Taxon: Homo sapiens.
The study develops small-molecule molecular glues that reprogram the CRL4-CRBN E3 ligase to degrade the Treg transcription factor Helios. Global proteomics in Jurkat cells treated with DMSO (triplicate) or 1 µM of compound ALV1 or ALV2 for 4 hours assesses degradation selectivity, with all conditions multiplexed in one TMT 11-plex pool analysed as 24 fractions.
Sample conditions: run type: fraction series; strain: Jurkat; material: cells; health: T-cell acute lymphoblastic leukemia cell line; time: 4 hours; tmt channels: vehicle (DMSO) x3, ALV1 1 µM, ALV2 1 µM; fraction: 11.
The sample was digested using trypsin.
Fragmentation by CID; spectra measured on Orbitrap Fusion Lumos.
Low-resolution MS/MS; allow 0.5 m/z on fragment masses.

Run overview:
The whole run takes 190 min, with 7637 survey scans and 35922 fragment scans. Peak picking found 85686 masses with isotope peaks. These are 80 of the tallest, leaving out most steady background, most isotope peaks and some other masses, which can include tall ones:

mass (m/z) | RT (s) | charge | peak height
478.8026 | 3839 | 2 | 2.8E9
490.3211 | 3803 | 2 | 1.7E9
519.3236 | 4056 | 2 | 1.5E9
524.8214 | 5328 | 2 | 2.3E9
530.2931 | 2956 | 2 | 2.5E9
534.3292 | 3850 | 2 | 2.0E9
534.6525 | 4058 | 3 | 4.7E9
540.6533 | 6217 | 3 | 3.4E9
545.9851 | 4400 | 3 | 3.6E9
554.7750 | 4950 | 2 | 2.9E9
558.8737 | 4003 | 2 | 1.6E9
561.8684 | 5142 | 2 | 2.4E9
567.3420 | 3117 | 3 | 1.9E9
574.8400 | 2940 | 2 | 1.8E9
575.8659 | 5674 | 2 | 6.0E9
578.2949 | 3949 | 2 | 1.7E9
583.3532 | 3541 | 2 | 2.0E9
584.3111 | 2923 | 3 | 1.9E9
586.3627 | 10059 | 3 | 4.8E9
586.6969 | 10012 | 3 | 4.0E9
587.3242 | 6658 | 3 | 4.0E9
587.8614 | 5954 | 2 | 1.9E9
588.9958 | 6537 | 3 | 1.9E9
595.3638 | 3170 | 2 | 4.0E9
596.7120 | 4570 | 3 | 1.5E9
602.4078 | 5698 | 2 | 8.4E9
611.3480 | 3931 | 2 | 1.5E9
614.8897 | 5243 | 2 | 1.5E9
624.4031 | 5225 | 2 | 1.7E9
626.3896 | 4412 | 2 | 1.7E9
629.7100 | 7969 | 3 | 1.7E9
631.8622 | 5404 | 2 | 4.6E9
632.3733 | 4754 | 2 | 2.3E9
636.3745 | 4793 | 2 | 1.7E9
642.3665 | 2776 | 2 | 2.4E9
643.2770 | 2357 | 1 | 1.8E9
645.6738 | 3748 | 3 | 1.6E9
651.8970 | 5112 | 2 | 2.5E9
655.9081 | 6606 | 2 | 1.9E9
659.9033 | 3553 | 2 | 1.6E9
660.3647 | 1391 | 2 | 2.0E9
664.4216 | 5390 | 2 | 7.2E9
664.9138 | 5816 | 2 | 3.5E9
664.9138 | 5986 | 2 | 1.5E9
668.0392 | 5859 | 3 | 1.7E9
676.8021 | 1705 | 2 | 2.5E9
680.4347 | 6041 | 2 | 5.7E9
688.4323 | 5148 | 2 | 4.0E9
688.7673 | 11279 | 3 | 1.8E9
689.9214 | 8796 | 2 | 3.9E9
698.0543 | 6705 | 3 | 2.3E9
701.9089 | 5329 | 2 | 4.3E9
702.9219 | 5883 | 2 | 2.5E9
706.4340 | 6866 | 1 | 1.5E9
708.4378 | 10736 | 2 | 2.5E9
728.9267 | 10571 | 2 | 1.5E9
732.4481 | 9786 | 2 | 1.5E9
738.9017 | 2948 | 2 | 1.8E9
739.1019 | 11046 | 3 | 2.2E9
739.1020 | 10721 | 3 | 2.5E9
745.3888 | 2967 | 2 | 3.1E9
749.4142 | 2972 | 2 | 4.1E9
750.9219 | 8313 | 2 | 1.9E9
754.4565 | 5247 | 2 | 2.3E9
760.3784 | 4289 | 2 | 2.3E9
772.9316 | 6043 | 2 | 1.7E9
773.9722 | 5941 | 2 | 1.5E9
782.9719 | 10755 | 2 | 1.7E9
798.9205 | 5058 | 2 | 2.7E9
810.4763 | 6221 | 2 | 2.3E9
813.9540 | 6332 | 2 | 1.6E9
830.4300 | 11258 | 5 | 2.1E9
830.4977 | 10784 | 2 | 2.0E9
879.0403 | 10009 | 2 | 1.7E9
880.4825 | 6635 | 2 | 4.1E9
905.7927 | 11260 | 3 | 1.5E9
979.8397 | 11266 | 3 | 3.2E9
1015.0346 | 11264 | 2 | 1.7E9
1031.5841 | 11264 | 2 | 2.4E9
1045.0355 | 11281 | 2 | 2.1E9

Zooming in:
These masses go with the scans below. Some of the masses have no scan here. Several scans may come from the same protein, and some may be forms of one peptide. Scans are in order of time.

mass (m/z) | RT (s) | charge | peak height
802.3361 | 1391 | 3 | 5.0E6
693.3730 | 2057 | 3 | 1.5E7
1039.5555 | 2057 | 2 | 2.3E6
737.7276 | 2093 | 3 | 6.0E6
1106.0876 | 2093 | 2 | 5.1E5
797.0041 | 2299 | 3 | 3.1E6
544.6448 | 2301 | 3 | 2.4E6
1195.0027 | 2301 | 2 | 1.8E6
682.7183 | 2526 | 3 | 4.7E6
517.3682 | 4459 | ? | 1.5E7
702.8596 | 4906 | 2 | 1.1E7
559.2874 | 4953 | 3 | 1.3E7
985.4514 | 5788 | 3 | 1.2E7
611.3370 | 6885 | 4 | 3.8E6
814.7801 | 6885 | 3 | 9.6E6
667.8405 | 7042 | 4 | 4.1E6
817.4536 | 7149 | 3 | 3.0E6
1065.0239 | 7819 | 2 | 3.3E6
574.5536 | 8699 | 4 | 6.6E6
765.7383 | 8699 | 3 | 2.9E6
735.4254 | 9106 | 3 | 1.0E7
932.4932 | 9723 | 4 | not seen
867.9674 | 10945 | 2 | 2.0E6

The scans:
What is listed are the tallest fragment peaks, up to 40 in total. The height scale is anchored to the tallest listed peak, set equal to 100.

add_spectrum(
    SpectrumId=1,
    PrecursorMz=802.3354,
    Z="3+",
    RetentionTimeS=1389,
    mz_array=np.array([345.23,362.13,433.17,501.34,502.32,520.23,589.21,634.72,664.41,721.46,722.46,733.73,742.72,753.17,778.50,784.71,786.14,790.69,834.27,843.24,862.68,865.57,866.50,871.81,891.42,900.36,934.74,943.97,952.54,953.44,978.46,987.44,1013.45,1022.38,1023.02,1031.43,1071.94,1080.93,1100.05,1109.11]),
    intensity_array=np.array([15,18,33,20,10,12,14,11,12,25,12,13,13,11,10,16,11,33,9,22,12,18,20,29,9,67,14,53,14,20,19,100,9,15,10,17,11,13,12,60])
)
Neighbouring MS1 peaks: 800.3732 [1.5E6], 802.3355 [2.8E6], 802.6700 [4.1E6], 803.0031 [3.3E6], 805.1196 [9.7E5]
Proposed peptide: [Acetyl]-M[Oxidation]DGASSGGGGSSEGGGGSSGSGYGVVAR
Assignment confidence: 99%
Assignments:
345.23 y3
362.13 b3
433.17 b4
501.34 y5
520.23 b5
589.21 b6-18 or b14-18^2+
664.41 y6
721.46 y7
722.46 y7 iso1
742.72 y17^2+
786.14 y18^2+
843.24 y20^2+ or b21^2+
865.57 y9
871.81 b22^2+ or y21^2+
900.36 y22^2+
952.54 y10

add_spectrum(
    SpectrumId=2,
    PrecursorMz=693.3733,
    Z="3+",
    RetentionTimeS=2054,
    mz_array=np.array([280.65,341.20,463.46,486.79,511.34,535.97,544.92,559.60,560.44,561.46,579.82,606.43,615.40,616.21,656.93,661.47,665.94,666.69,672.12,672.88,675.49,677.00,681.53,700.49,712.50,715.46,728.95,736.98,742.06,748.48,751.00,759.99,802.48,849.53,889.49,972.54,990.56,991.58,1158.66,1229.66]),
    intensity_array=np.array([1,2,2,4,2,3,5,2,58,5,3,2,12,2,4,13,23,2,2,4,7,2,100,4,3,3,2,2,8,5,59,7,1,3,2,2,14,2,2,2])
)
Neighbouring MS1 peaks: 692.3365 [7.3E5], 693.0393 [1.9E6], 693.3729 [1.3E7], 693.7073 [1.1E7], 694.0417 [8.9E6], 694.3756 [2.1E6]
Proposed peptide: [TMT6plex]-PSDSVSSTPAATSTPSK[TMT6plex]
Assignment confidence: 99%
Assignments:
486.79 b8-18^2+
511.34 b3-18
560.44 y3
561.46 y3 iso1
579.82 b10^2+
615.40 b11^2+
656.93 b12-18^2+
661.47 y4
665.94 b12^2+
700.49 b13-18^2+
715.46 b5
748.48 y5
751.00 b14-18^2+
759.99 b14^2+
802.48 b6
849.53 y6
889.49 b7
972.54 b8-18
990.56 b8
991.58 y8
1158.66 b10
1229.66 b11

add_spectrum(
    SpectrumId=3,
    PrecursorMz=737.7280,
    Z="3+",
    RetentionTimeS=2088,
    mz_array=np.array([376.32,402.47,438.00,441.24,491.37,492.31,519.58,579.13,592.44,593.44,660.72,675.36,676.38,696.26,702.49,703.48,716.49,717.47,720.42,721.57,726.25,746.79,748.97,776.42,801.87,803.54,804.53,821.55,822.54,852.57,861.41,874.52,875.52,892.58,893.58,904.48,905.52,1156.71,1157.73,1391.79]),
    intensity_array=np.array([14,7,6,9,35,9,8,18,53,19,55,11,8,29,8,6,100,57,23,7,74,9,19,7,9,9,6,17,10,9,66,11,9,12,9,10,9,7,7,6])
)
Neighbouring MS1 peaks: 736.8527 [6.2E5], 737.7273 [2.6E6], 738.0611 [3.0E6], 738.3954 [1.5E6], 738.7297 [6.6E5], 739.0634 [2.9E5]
Proposed peptide: [TMT6plex]-QTSAVPSQQYATQTDK[TMT6plex]
Assignment confidence: 99%
Assignments:
376.32 y1
441.24 b2-18
491.37 y2
492.31 y2 iso1
579.13 b9^2+
592.44 y3
593.44 y3 iso1
660.72 b10^2+
696.26 b11^2+
702.49 y4-18
716.49 b5
717.47 b5 iso1
720.42 y4
721.57 y4 iso1
746.79 b12^2+
803.54 y5-18
821.55 y5
822.54 y5 iso1
861.41 b14^2+
874.52 y6-18
892.58 y6
1156.71 b9

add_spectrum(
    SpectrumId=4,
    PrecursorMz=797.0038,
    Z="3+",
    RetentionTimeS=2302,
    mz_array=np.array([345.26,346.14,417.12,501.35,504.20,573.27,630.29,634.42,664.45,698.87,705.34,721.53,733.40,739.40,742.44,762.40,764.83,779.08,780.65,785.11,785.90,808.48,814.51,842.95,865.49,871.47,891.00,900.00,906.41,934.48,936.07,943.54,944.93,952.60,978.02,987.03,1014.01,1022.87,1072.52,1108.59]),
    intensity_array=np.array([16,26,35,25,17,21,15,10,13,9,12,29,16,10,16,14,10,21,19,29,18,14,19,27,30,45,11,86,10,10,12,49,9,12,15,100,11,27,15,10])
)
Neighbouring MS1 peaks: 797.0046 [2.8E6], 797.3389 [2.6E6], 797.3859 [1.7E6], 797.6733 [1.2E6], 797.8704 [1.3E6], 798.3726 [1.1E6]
Compared with scan 1, this peptide measures about 15.99 Da lighter. The peaks in common include that scan's y3, y5, y6, y7, y9, y10, y17^2+ and y22^2+. Moved by the same mass: that scan's b3 to 346.14, b4 to 417.12, b5 to 504.20.
Proposed peptide: [Acetyl]-MDGASSGGGGSSEGGGGSSGSGYGVVAR
Assignment confidence: 99%
Assignments:
345.26 y3
346.14 b3
417.12 b4
501.35 y5
504.20 b5
573.27 b6-18
630.29 b7-18
634.42 y15^2+
664.45 y6
698.87 y16^2+
705.34 b8
721.53 y7
742.44 y17^2+
762.40 b9
808.48 y8
814.51 y19^2+
842.95 y20^2+
865.49 y9
871.47 y21^2+
900.00 y22^2+
906.41 b11
934.48 y10-18 or y23-18^2+
936.07 b23-18^2+
943.54 y23^2+
944.93 b23^2+
952.60 y10
987.03 y24^2+
1022.87 b25^2+ or y25^2+
1072.52 b26^2+
1108.59 y27^2+

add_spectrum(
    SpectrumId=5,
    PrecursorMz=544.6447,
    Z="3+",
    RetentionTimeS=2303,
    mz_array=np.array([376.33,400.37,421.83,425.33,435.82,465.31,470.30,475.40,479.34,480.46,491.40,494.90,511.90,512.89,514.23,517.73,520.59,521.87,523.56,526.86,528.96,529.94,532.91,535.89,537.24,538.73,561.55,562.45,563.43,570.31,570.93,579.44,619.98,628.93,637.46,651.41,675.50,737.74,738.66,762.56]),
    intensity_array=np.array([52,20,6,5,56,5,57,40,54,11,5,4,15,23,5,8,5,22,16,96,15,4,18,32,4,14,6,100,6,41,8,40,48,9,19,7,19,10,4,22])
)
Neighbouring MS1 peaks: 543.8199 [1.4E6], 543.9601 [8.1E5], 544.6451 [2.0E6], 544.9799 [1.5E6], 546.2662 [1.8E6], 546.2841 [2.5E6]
Proposed peptide: [TMT6plex]-IHGM[Oxidation]DASISVK[TMT6plex]
Assignment confidence: 99%
Assignments:
376.33 y1
400.37 b5^2+
435.82 b6^2+
470.30 b7-18^2+
475.40 y2
479.34 b7^2+
526.86 b8-18^2+
535.89 b8^2+
537.24 b3
538.73 parent-18^3+
562.45 y3
563.43 y3 iso1
579.44 b9^2+
619.98 b10-18^2+
628.93 b10^2+
675.50 y4
762.56 y5

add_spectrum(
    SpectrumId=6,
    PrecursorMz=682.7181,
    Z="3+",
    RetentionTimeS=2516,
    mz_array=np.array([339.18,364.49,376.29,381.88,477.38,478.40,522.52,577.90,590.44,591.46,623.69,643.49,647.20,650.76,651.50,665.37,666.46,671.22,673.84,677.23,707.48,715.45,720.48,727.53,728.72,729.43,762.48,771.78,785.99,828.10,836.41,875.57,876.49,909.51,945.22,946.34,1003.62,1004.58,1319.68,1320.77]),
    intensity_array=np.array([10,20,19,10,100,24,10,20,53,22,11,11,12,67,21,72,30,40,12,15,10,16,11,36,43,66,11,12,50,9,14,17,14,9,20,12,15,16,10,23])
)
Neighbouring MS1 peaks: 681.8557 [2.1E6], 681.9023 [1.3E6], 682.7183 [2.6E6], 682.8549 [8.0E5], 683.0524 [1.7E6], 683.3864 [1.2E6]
Proposed peptide: [TMT6plex]-YGSQPLQSTQHITK[TMT6plex]
Assignment confidence: 99%
Assignments:
364.49 y4^2+
376.29 y1
381.88 b5^2+
477.38 y2
478.40 y2 iso1
522.52 y7^2+
590.44 y3
591.46 y3 iso1
651.50 b10-18^2+
665.37 b4
666.46 b4 iso1
727.53 y4
728.72 b11^2+
762.48 b5
836.41 b13^2+
875.57 b6
1003.62 b7
1319.68 b10

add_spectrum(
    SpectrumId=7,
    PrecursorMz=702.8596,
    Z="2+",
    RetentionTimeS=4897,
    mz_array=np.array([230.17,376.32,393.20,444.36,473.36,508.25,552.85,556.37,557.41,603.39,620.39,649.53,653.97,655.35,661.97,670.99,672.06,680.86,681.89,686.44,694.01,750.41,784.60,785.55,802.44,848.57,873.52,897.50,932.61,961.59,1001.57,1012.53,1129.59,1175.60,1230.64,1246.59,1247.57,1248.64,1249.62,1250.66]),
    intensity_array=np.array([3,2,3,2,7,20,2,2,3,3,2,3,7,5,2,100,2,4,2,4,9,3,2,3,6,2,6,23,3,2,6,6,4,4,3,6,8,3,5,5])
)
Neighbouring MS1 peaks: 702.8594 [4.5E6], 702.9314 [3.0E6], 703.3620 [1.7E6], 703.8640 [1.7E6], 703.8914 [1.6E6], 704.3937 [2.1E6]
Proposed peptide: [TMT6plex]-YDFFAQQTR
Assignment confidence: 99%
Assignments:
393.20 b1
508.25 b2
603.39 y5
655.35 b3
694.01 parent-18^2+
750.41 y6
802.44 b4
873.52 b5
897.50 y7
1001.57 b6
1012.53 y8
1129.59 b7
1230.64 b8

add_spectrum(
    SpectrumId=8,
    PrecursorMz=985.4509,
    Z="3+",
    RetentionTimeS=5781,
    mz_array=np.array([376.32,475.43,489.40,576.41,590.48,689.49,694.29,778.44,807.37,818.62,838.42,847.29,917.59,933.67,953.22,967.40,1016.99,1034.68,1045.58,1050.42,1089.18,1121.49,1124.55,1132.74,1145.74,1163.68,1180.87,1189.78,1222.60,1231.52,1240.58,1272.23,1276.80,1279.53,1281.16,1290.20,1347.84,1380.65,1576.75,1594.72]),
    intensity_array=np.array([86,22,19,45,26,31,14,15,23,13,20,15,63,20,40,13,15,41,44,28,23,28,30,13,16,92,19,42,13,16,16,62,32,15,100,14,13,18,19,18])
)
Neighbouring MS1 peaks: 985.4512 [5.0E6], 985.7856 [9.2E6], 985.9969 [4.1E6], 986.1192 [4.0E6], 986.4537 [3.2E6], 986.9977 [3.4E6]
Proposed peptide: [Acetyl]-M[Oxidation]EEEGGSSGGAAGTSADGGDGGEQLLTVK[TMT6plex]
Assignment confidence: 90%
Assignments:
376.32 y1
475.43 y2
576.41 y3
689.49 y4
778.44 b7
838.42 y15^2+
847.29 b8-18
917.59 y17^2+
953.22 y18^2+
1016.99 y20^2+
1045.58 y21^2+
1050.42 b11
1089.18 y22^2+
1121.49 b12
1132.74 y23^2+
1189.78 y25^2+
1231.52 b27-18^2+
1240.58 b27^2+
1279.53 b14
1281.16 b28-18^2+
1290.20 b28^2+

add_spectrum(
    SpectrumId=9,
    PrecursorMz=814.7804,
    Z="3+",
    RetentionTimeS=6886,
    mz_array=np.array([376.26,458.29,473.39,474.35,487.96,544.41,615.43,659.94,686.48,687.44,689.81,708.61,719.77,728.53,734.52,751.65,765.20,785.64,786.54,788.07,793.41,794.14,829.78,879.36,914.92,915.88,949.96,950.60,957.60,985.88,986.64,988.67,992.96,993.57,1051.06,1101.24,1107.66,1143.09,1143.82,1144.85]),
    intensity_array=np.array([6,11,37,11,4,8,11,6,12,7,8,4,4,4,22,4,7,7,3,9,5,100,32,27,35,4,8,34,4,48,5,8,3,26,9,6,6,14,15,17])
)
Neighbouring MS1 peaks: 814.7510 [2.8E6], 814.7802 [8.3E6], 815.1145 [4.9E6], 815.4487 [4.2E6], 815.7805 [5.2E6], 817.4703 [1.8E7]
Proposed peptide: [TMT6plex]-LDC[Carbamidomethyl]SLRPSC[Carbamidomethyl]PLEVAAAPK[TMT6plex]
Assignment confidence: 99%
Assignments:
376.26 y1
458.29 b2
473.39 y2
474.35 y2 iso1
487.96 b6^2+
544.41 y3
615.43 y4
659.94 b9^2+
686.48 y5
708.61 b10^2+
765.20 b11^2+
785.64 y6
786.54 y6 iso1
829.78 b12^2+
879.36 b13^2+
914.92 b14^2+
949.96 b15^2+
957.60 b6-17
985.88 b16^2+
992.96 y16^2+
1107.66 y9-17

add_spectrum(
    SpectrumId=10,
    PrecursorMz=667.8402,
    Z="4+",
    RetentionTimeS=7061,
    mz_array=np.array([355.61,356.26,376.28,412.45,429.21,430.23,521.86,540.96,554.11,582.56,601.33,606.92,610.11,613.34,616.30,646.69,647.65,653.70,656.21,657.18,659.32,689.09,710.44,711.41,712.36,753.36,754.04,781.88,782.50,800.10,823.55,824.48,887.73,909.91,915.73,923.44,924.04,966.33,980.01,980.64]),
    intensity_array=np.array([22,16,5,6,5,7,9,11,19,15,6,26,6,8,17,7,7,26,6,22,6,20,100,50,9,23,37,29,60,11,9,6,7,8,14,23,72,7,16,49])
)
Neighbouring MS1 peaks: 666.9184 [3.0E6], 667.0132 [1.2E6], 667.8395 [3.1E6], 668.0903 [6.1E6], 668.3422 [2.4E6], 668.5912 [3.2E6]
Proposed peptide: [TMT6plex]-AWAAEHGAGPQAEGPWLPGFHPR
Assignment confidence: 90%
Assignments:
355.61 y6^2+
412.45 y7^2+
540.96 b9^2+
582.56 y10^2+
601.33 a4
613.34 y5
646.69 y11^2+
653.70 b11^2+
689.09 b12^2+
710.44 y6
711.41 y6 iso1
753.36 b13^2+
781.88 b14^2+
800.10 b21^3+
823.55 y7 or y15^2+
887.73 y17^2+
923.44 b16^2+
980.01 b17^2+

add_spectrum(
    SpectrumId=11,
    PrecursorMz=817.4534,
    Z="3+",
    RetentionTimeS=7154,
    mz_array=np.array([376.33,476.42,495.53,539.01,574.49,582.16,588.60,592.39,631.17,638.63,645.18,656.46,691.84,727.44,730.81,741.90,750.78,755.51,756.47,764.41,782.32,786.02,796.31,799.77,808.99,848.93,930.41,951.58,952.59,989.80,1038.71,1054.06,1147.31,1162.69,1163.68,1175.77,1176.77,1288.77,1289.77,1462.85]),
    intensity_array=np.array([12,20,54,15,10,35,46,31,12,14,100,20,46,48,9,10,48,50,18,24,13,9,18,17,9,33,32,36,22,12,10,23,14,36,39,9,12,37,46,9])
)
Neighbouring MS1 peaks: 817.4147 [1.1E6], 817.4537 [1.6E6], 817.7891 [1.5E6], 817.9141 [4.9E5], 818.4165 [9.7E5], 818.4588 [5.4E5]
Proposed peptide: [TMT6plex]-RFNQVDSVLPNPVYSEK[TMT6plex]
Assignment confidence: 99%
Assignments:
376.33 y1
476.42 y6^2+
495.53 b6^2+
539.01 b7^2+
582.16 y8^2+
588.60 b8^2+
592.39 y3
638.63 y9^2+
645.18 b9^2+
741.90 b11-17^2+ or b11-18^2+
750.78 b11^2+
755.51 y4
756.47 y4 iso1
848.93 b13^2+
930.41 b14^2+
951.58 y6
952.59 y6 iso1
1162.69 y8
1175.77 b8
1288.77 b9

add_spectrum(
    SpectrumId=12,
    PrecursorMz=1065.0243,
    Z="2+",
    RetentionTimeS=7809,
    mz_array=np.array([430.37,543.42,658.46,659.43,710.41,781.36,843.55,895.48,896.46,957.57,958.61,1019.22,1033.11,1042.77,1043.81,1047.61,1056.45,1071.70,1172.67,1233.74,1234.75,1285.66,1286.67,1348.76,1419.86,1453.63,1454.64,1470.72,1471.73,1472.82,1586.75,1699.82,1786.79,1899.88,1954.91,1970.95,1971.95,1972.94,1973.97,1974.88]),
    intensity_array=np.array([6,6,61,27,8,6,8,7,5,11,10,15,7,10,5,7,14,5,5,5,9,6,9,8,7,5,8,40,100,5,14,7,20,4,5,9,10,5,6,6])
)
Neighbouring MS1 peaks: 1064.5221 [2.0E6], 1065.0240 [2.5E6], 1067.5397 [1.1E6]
Proposed peptide: no peptide assigned

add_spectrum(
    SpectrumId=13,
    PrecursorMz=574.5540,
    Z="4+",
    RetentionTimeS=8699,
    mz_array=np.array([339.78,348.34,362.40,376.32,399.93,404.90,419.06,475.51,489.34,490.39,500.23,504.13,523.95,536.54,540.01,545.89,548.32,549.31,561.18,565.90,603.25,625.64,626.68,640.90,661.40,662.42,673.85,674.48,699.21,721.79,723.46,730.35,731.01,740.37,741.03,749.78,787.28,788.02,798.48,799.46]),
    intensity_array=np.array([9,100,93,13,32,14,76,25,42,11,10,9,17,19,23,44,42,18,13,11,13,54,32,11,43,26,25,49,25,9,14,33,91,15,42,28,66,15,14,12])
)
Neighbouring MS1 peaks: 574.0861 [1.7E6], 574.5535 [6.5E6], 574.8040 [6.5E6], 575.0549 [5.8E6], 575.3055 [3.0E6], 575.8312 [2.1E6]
Proposed peptide: [TMT6plex]-MQPHLLGNEFTHLEFPR
Assignment confidence: 99%
Assignments:
362.40 b4^2+
399.93 y6^2+
419.06 y3 or b5^2+
475.51 b6^2+
489.34 b2
490.39 b2 iso1
504.13 b7^2+
523.95 y8^2+
545.89 b12^3+
548.32 y4
549.31 y4 iso1
561.18 b8^2+
603.25 y15^3+
625.64 b9^2+
661.40 y5
673.85 y11^2+
699.21 b10^2+
723.46 b4
730.35 y12^2+
749.78 b11^2+
787.28 y13^2+
798.48 y6

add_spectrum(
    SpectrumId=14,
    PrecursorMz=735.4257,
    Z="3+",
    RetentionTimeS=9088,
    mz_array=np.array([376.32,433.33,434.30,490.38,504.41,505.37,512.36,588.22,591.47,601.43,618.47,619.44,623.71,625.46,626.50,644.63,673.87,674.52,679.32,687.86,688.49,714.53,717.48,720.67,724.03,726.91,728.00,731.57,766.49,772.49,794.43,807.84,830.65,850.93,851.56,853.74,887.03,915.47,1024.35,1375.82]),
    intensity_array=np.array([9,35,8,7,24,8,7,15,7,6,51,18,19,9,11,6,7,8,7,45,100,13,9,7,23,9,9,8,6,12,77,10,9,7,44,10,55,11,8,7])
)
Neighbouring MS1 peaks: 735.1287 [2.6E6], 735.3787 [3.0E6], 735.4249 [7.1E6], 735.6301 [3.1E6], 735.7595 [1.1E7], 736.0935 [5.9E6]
Proposed peptide: [TMT6plex]-RLPWATGYAEVINAGK[TMT6plex]
Assignment confidence: 99%
Assignments:
376.32 y1
433.33 y2
434.30 y2 iso1
504.41 y3
505.37 y3 iso1
588.22 b8^2+
601.43 y4-17
618.47 y4
619.44 y4 iso1
623.71 b9^2+
687.86 b10^2+
714.53 y5-17
731.57 y5
794.43 b12^2+
830.65 y6
850.93 b13^2+
853.74 y14^2+ or b5
915.47 b15^2+

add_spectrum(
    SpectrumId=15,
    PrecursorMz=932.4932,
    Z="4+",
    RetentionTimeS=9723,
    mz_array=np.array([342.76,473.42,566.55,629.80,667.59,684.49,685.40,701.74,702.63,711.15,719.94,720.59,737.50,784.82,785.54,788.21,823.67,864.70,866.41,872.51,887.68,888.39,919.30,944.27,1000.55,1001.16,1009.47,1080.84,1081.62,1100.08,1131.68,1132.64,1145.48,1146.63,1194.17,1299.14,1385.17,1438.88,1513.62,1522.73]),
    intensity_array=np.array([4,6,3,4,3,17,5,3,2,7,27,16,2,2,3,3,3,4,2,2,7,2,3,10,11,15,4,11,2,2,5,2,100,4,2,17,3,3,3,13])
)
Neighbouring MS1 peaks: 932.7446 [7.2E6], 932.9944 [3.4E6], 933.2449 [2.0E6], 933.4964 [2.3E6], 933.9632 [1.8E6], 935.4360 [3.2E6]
Proposed peptide: [TMT6plex]-FEK[TMT6plex]PENEIEAQLIC[Carbamidomethyl]EPPIN[Deamidated]GSSTPNPK[TMT6plex]
Assignment confidence: 90%
Assignments:
342.76 y4^2+
473.42 y2
566.55 y9^2+
684.49 y4
685.40 y4 iso1
719.94 y12^2+
784.82 y13^2+
785.54 y5
788.21 b9^2+
823.67 b10^2+
864.70 y14^2+
872.51 y6
887.68 b11^2+
944.27 b12^2+
1000.55 b13^2+
1080.84 b14^2+
1131.68 y9
1132.64 y9 iso1
1145.48 b15^2+
1299.14 b18^2+
1438.88 y12
1522.73 b23^2+

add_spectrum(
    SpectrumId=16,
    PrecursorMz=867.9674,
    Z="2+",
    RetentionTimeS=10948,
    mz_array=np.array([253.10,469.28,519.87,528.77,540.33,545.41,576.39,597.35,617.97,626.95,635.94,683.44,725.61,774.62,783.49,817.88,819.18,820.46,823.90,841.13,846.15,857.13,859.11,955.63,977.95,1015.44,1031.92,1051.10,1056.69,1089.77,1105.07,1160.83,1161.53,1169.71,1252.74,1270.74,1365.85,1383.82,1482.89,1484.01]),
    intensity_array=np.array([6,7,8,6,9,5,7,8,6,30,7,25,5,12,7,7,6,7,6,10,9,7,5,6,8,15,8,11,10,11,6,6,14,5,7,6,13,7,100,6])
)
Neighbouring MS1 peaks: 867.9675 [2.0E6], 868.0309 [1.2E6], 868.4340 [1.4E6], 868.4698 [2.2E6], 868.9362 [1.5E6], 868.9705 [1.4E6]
Proposed peptide: [TMT6plex]-QESSFFTLTIVPH
Assignment confidence: 99%
Assignments:
253.10 y2
469.28 b2-18
859.11 parent-18^2+
955.63 b6
1056.69 b7
1161.53 y10
1169.71 b8
1252.74 b9-18
1270.74 b9
1365.85 b10-18
1383.82 b10
1482.89 b11
1484.01 b11 iso1

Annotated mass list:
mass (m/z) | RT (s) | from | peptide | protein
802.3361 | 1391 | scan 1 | [Acetyl]-M[Oxidation]DGASSGGGGSSEGGGGSSGSGYGVVAR | MIER1
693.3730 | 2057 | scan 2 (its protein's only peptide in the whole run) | [TMT6plex]-PSDSVSSTPAATSTPSK[TMT6plex] | CIZ1 (rests on one peptide)
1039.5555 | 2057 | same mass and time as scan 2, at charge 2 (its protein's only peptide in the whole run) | [TMT6plex]-PSDSVSSTPAATSTPSK[TMT6plex] | CIZ1 (rests on one peptide)
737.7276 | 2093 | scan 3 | [TMT6plex]-QTSAVPSQQYATQTDK[TMT6plex] | RESF1
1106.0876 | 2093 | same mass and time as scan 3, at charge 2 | [TMT6plex]-QTSAVPSQQYATQTDK[TMT6plex] | RESF1
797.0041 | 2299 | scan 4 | [Acetyl]-MDGASSGGGGSSEGGGGSSGSGYGVVAR | MIER1
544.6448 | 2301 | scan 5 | [TMT6plex]-IHGM[Oxidation]DASISVK[TMT6plex] | VPS13C
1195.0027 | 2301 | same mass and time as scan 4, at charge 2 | [Acetyl]-MDGASSGGGGSSEGGGGSSGSGYGVVAR | MIER1
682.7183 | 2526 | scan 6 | [TMT6plex]-YGSQPLQSTQHITK[TMT6plex] | RESF1
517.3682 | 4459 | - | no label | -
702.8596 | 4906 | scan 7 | [TMT6plex]-YDFFAQQTR | MIER1 (or a close relative)
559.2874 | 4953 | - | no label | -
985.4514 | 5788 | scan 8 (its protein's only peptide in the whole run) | [Acetyl]-M[Oxidation]EEEGGSSGGAAGTSADGGDGGEQLLTVK[TMT6plex] | RPS6KA5 (rests on one peptide)
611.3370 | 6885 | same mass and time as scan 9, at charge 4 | [TMT6plex]-LDC[Carbamidomethyl]SLRPSC[Carbamidomethyl]PLEVAAAPK[TMT6plex] | TTC31
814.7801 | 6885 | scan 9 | [TMT6plex]-LDC[Carbamidomethyl]SLRPSC[Carbamidomethyl]PLEVAAAPK[TMT6plex] | TTC31
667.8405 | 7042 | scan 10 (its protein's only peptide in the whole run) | [TMT6plex]-AWAAEHGAGPQAEGPWLPGFHPR | TRMT44 (rests on one peptide)
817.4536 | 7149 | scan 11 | [TMT6plex]-RFNQVDSVLPNPVYSEK[TMT6plex] | RESF1
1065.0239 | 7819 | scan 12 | no label | -
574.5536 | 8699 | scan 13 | [TMT6plex]-MQPHLLGNEFTHLEFPR | PPM1H
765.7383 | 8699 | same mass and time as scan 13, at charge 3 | [TMT6plex]-MQPHLLGNEFTHLEFPR | PPM1H
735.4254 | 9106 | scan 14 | [TMT6plex]-RLPWATGYAEVINAGK[TMT6plex] | PPM1H
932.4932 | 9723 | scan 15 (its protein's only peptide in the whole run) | [TMT6plex]-FEK[TMT6plex]PENEIEAQLIC[Carbamidomethyl]EPPIN[Deamidated]GSSTPNPK[TMT6plex] | NEDD1 (rests on one peptide)
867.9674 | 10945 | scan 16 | [TMT6plex]-QESSFFTLTIVPH | VPS13C

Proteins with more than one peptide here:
- Scans 1, 4 and 7: 2 peptides of Isoform 2 of Mesoderm induction early response protein 1 (MIER1, Q8N108-12). These scans cover residues 1-28 and 389-397 of its 565 residues. 1 of the peptides could also come from a close relative.
- Scans 3, 6 and 11: 3 peptides of Retroelement silencing factor 1 (RESF1, Q9HCM1). These scans cover residues 260-275, 286-299 and 496-512 of its 1747 residues.
- Scans 5 and 16: 2 peptides of Intermembrane lipid transfer protein VPS13C (VPS13C, Q709C8). These scans cover residues 1624-1634 and 2483-2495 of its 3753 residues.
- Scans 13 and 14: 2 peptides of Protein phosphatase 1H (PPM1H, Q9ULR3). These scans cover residues 73-88 and 321-337 of its 514 residues.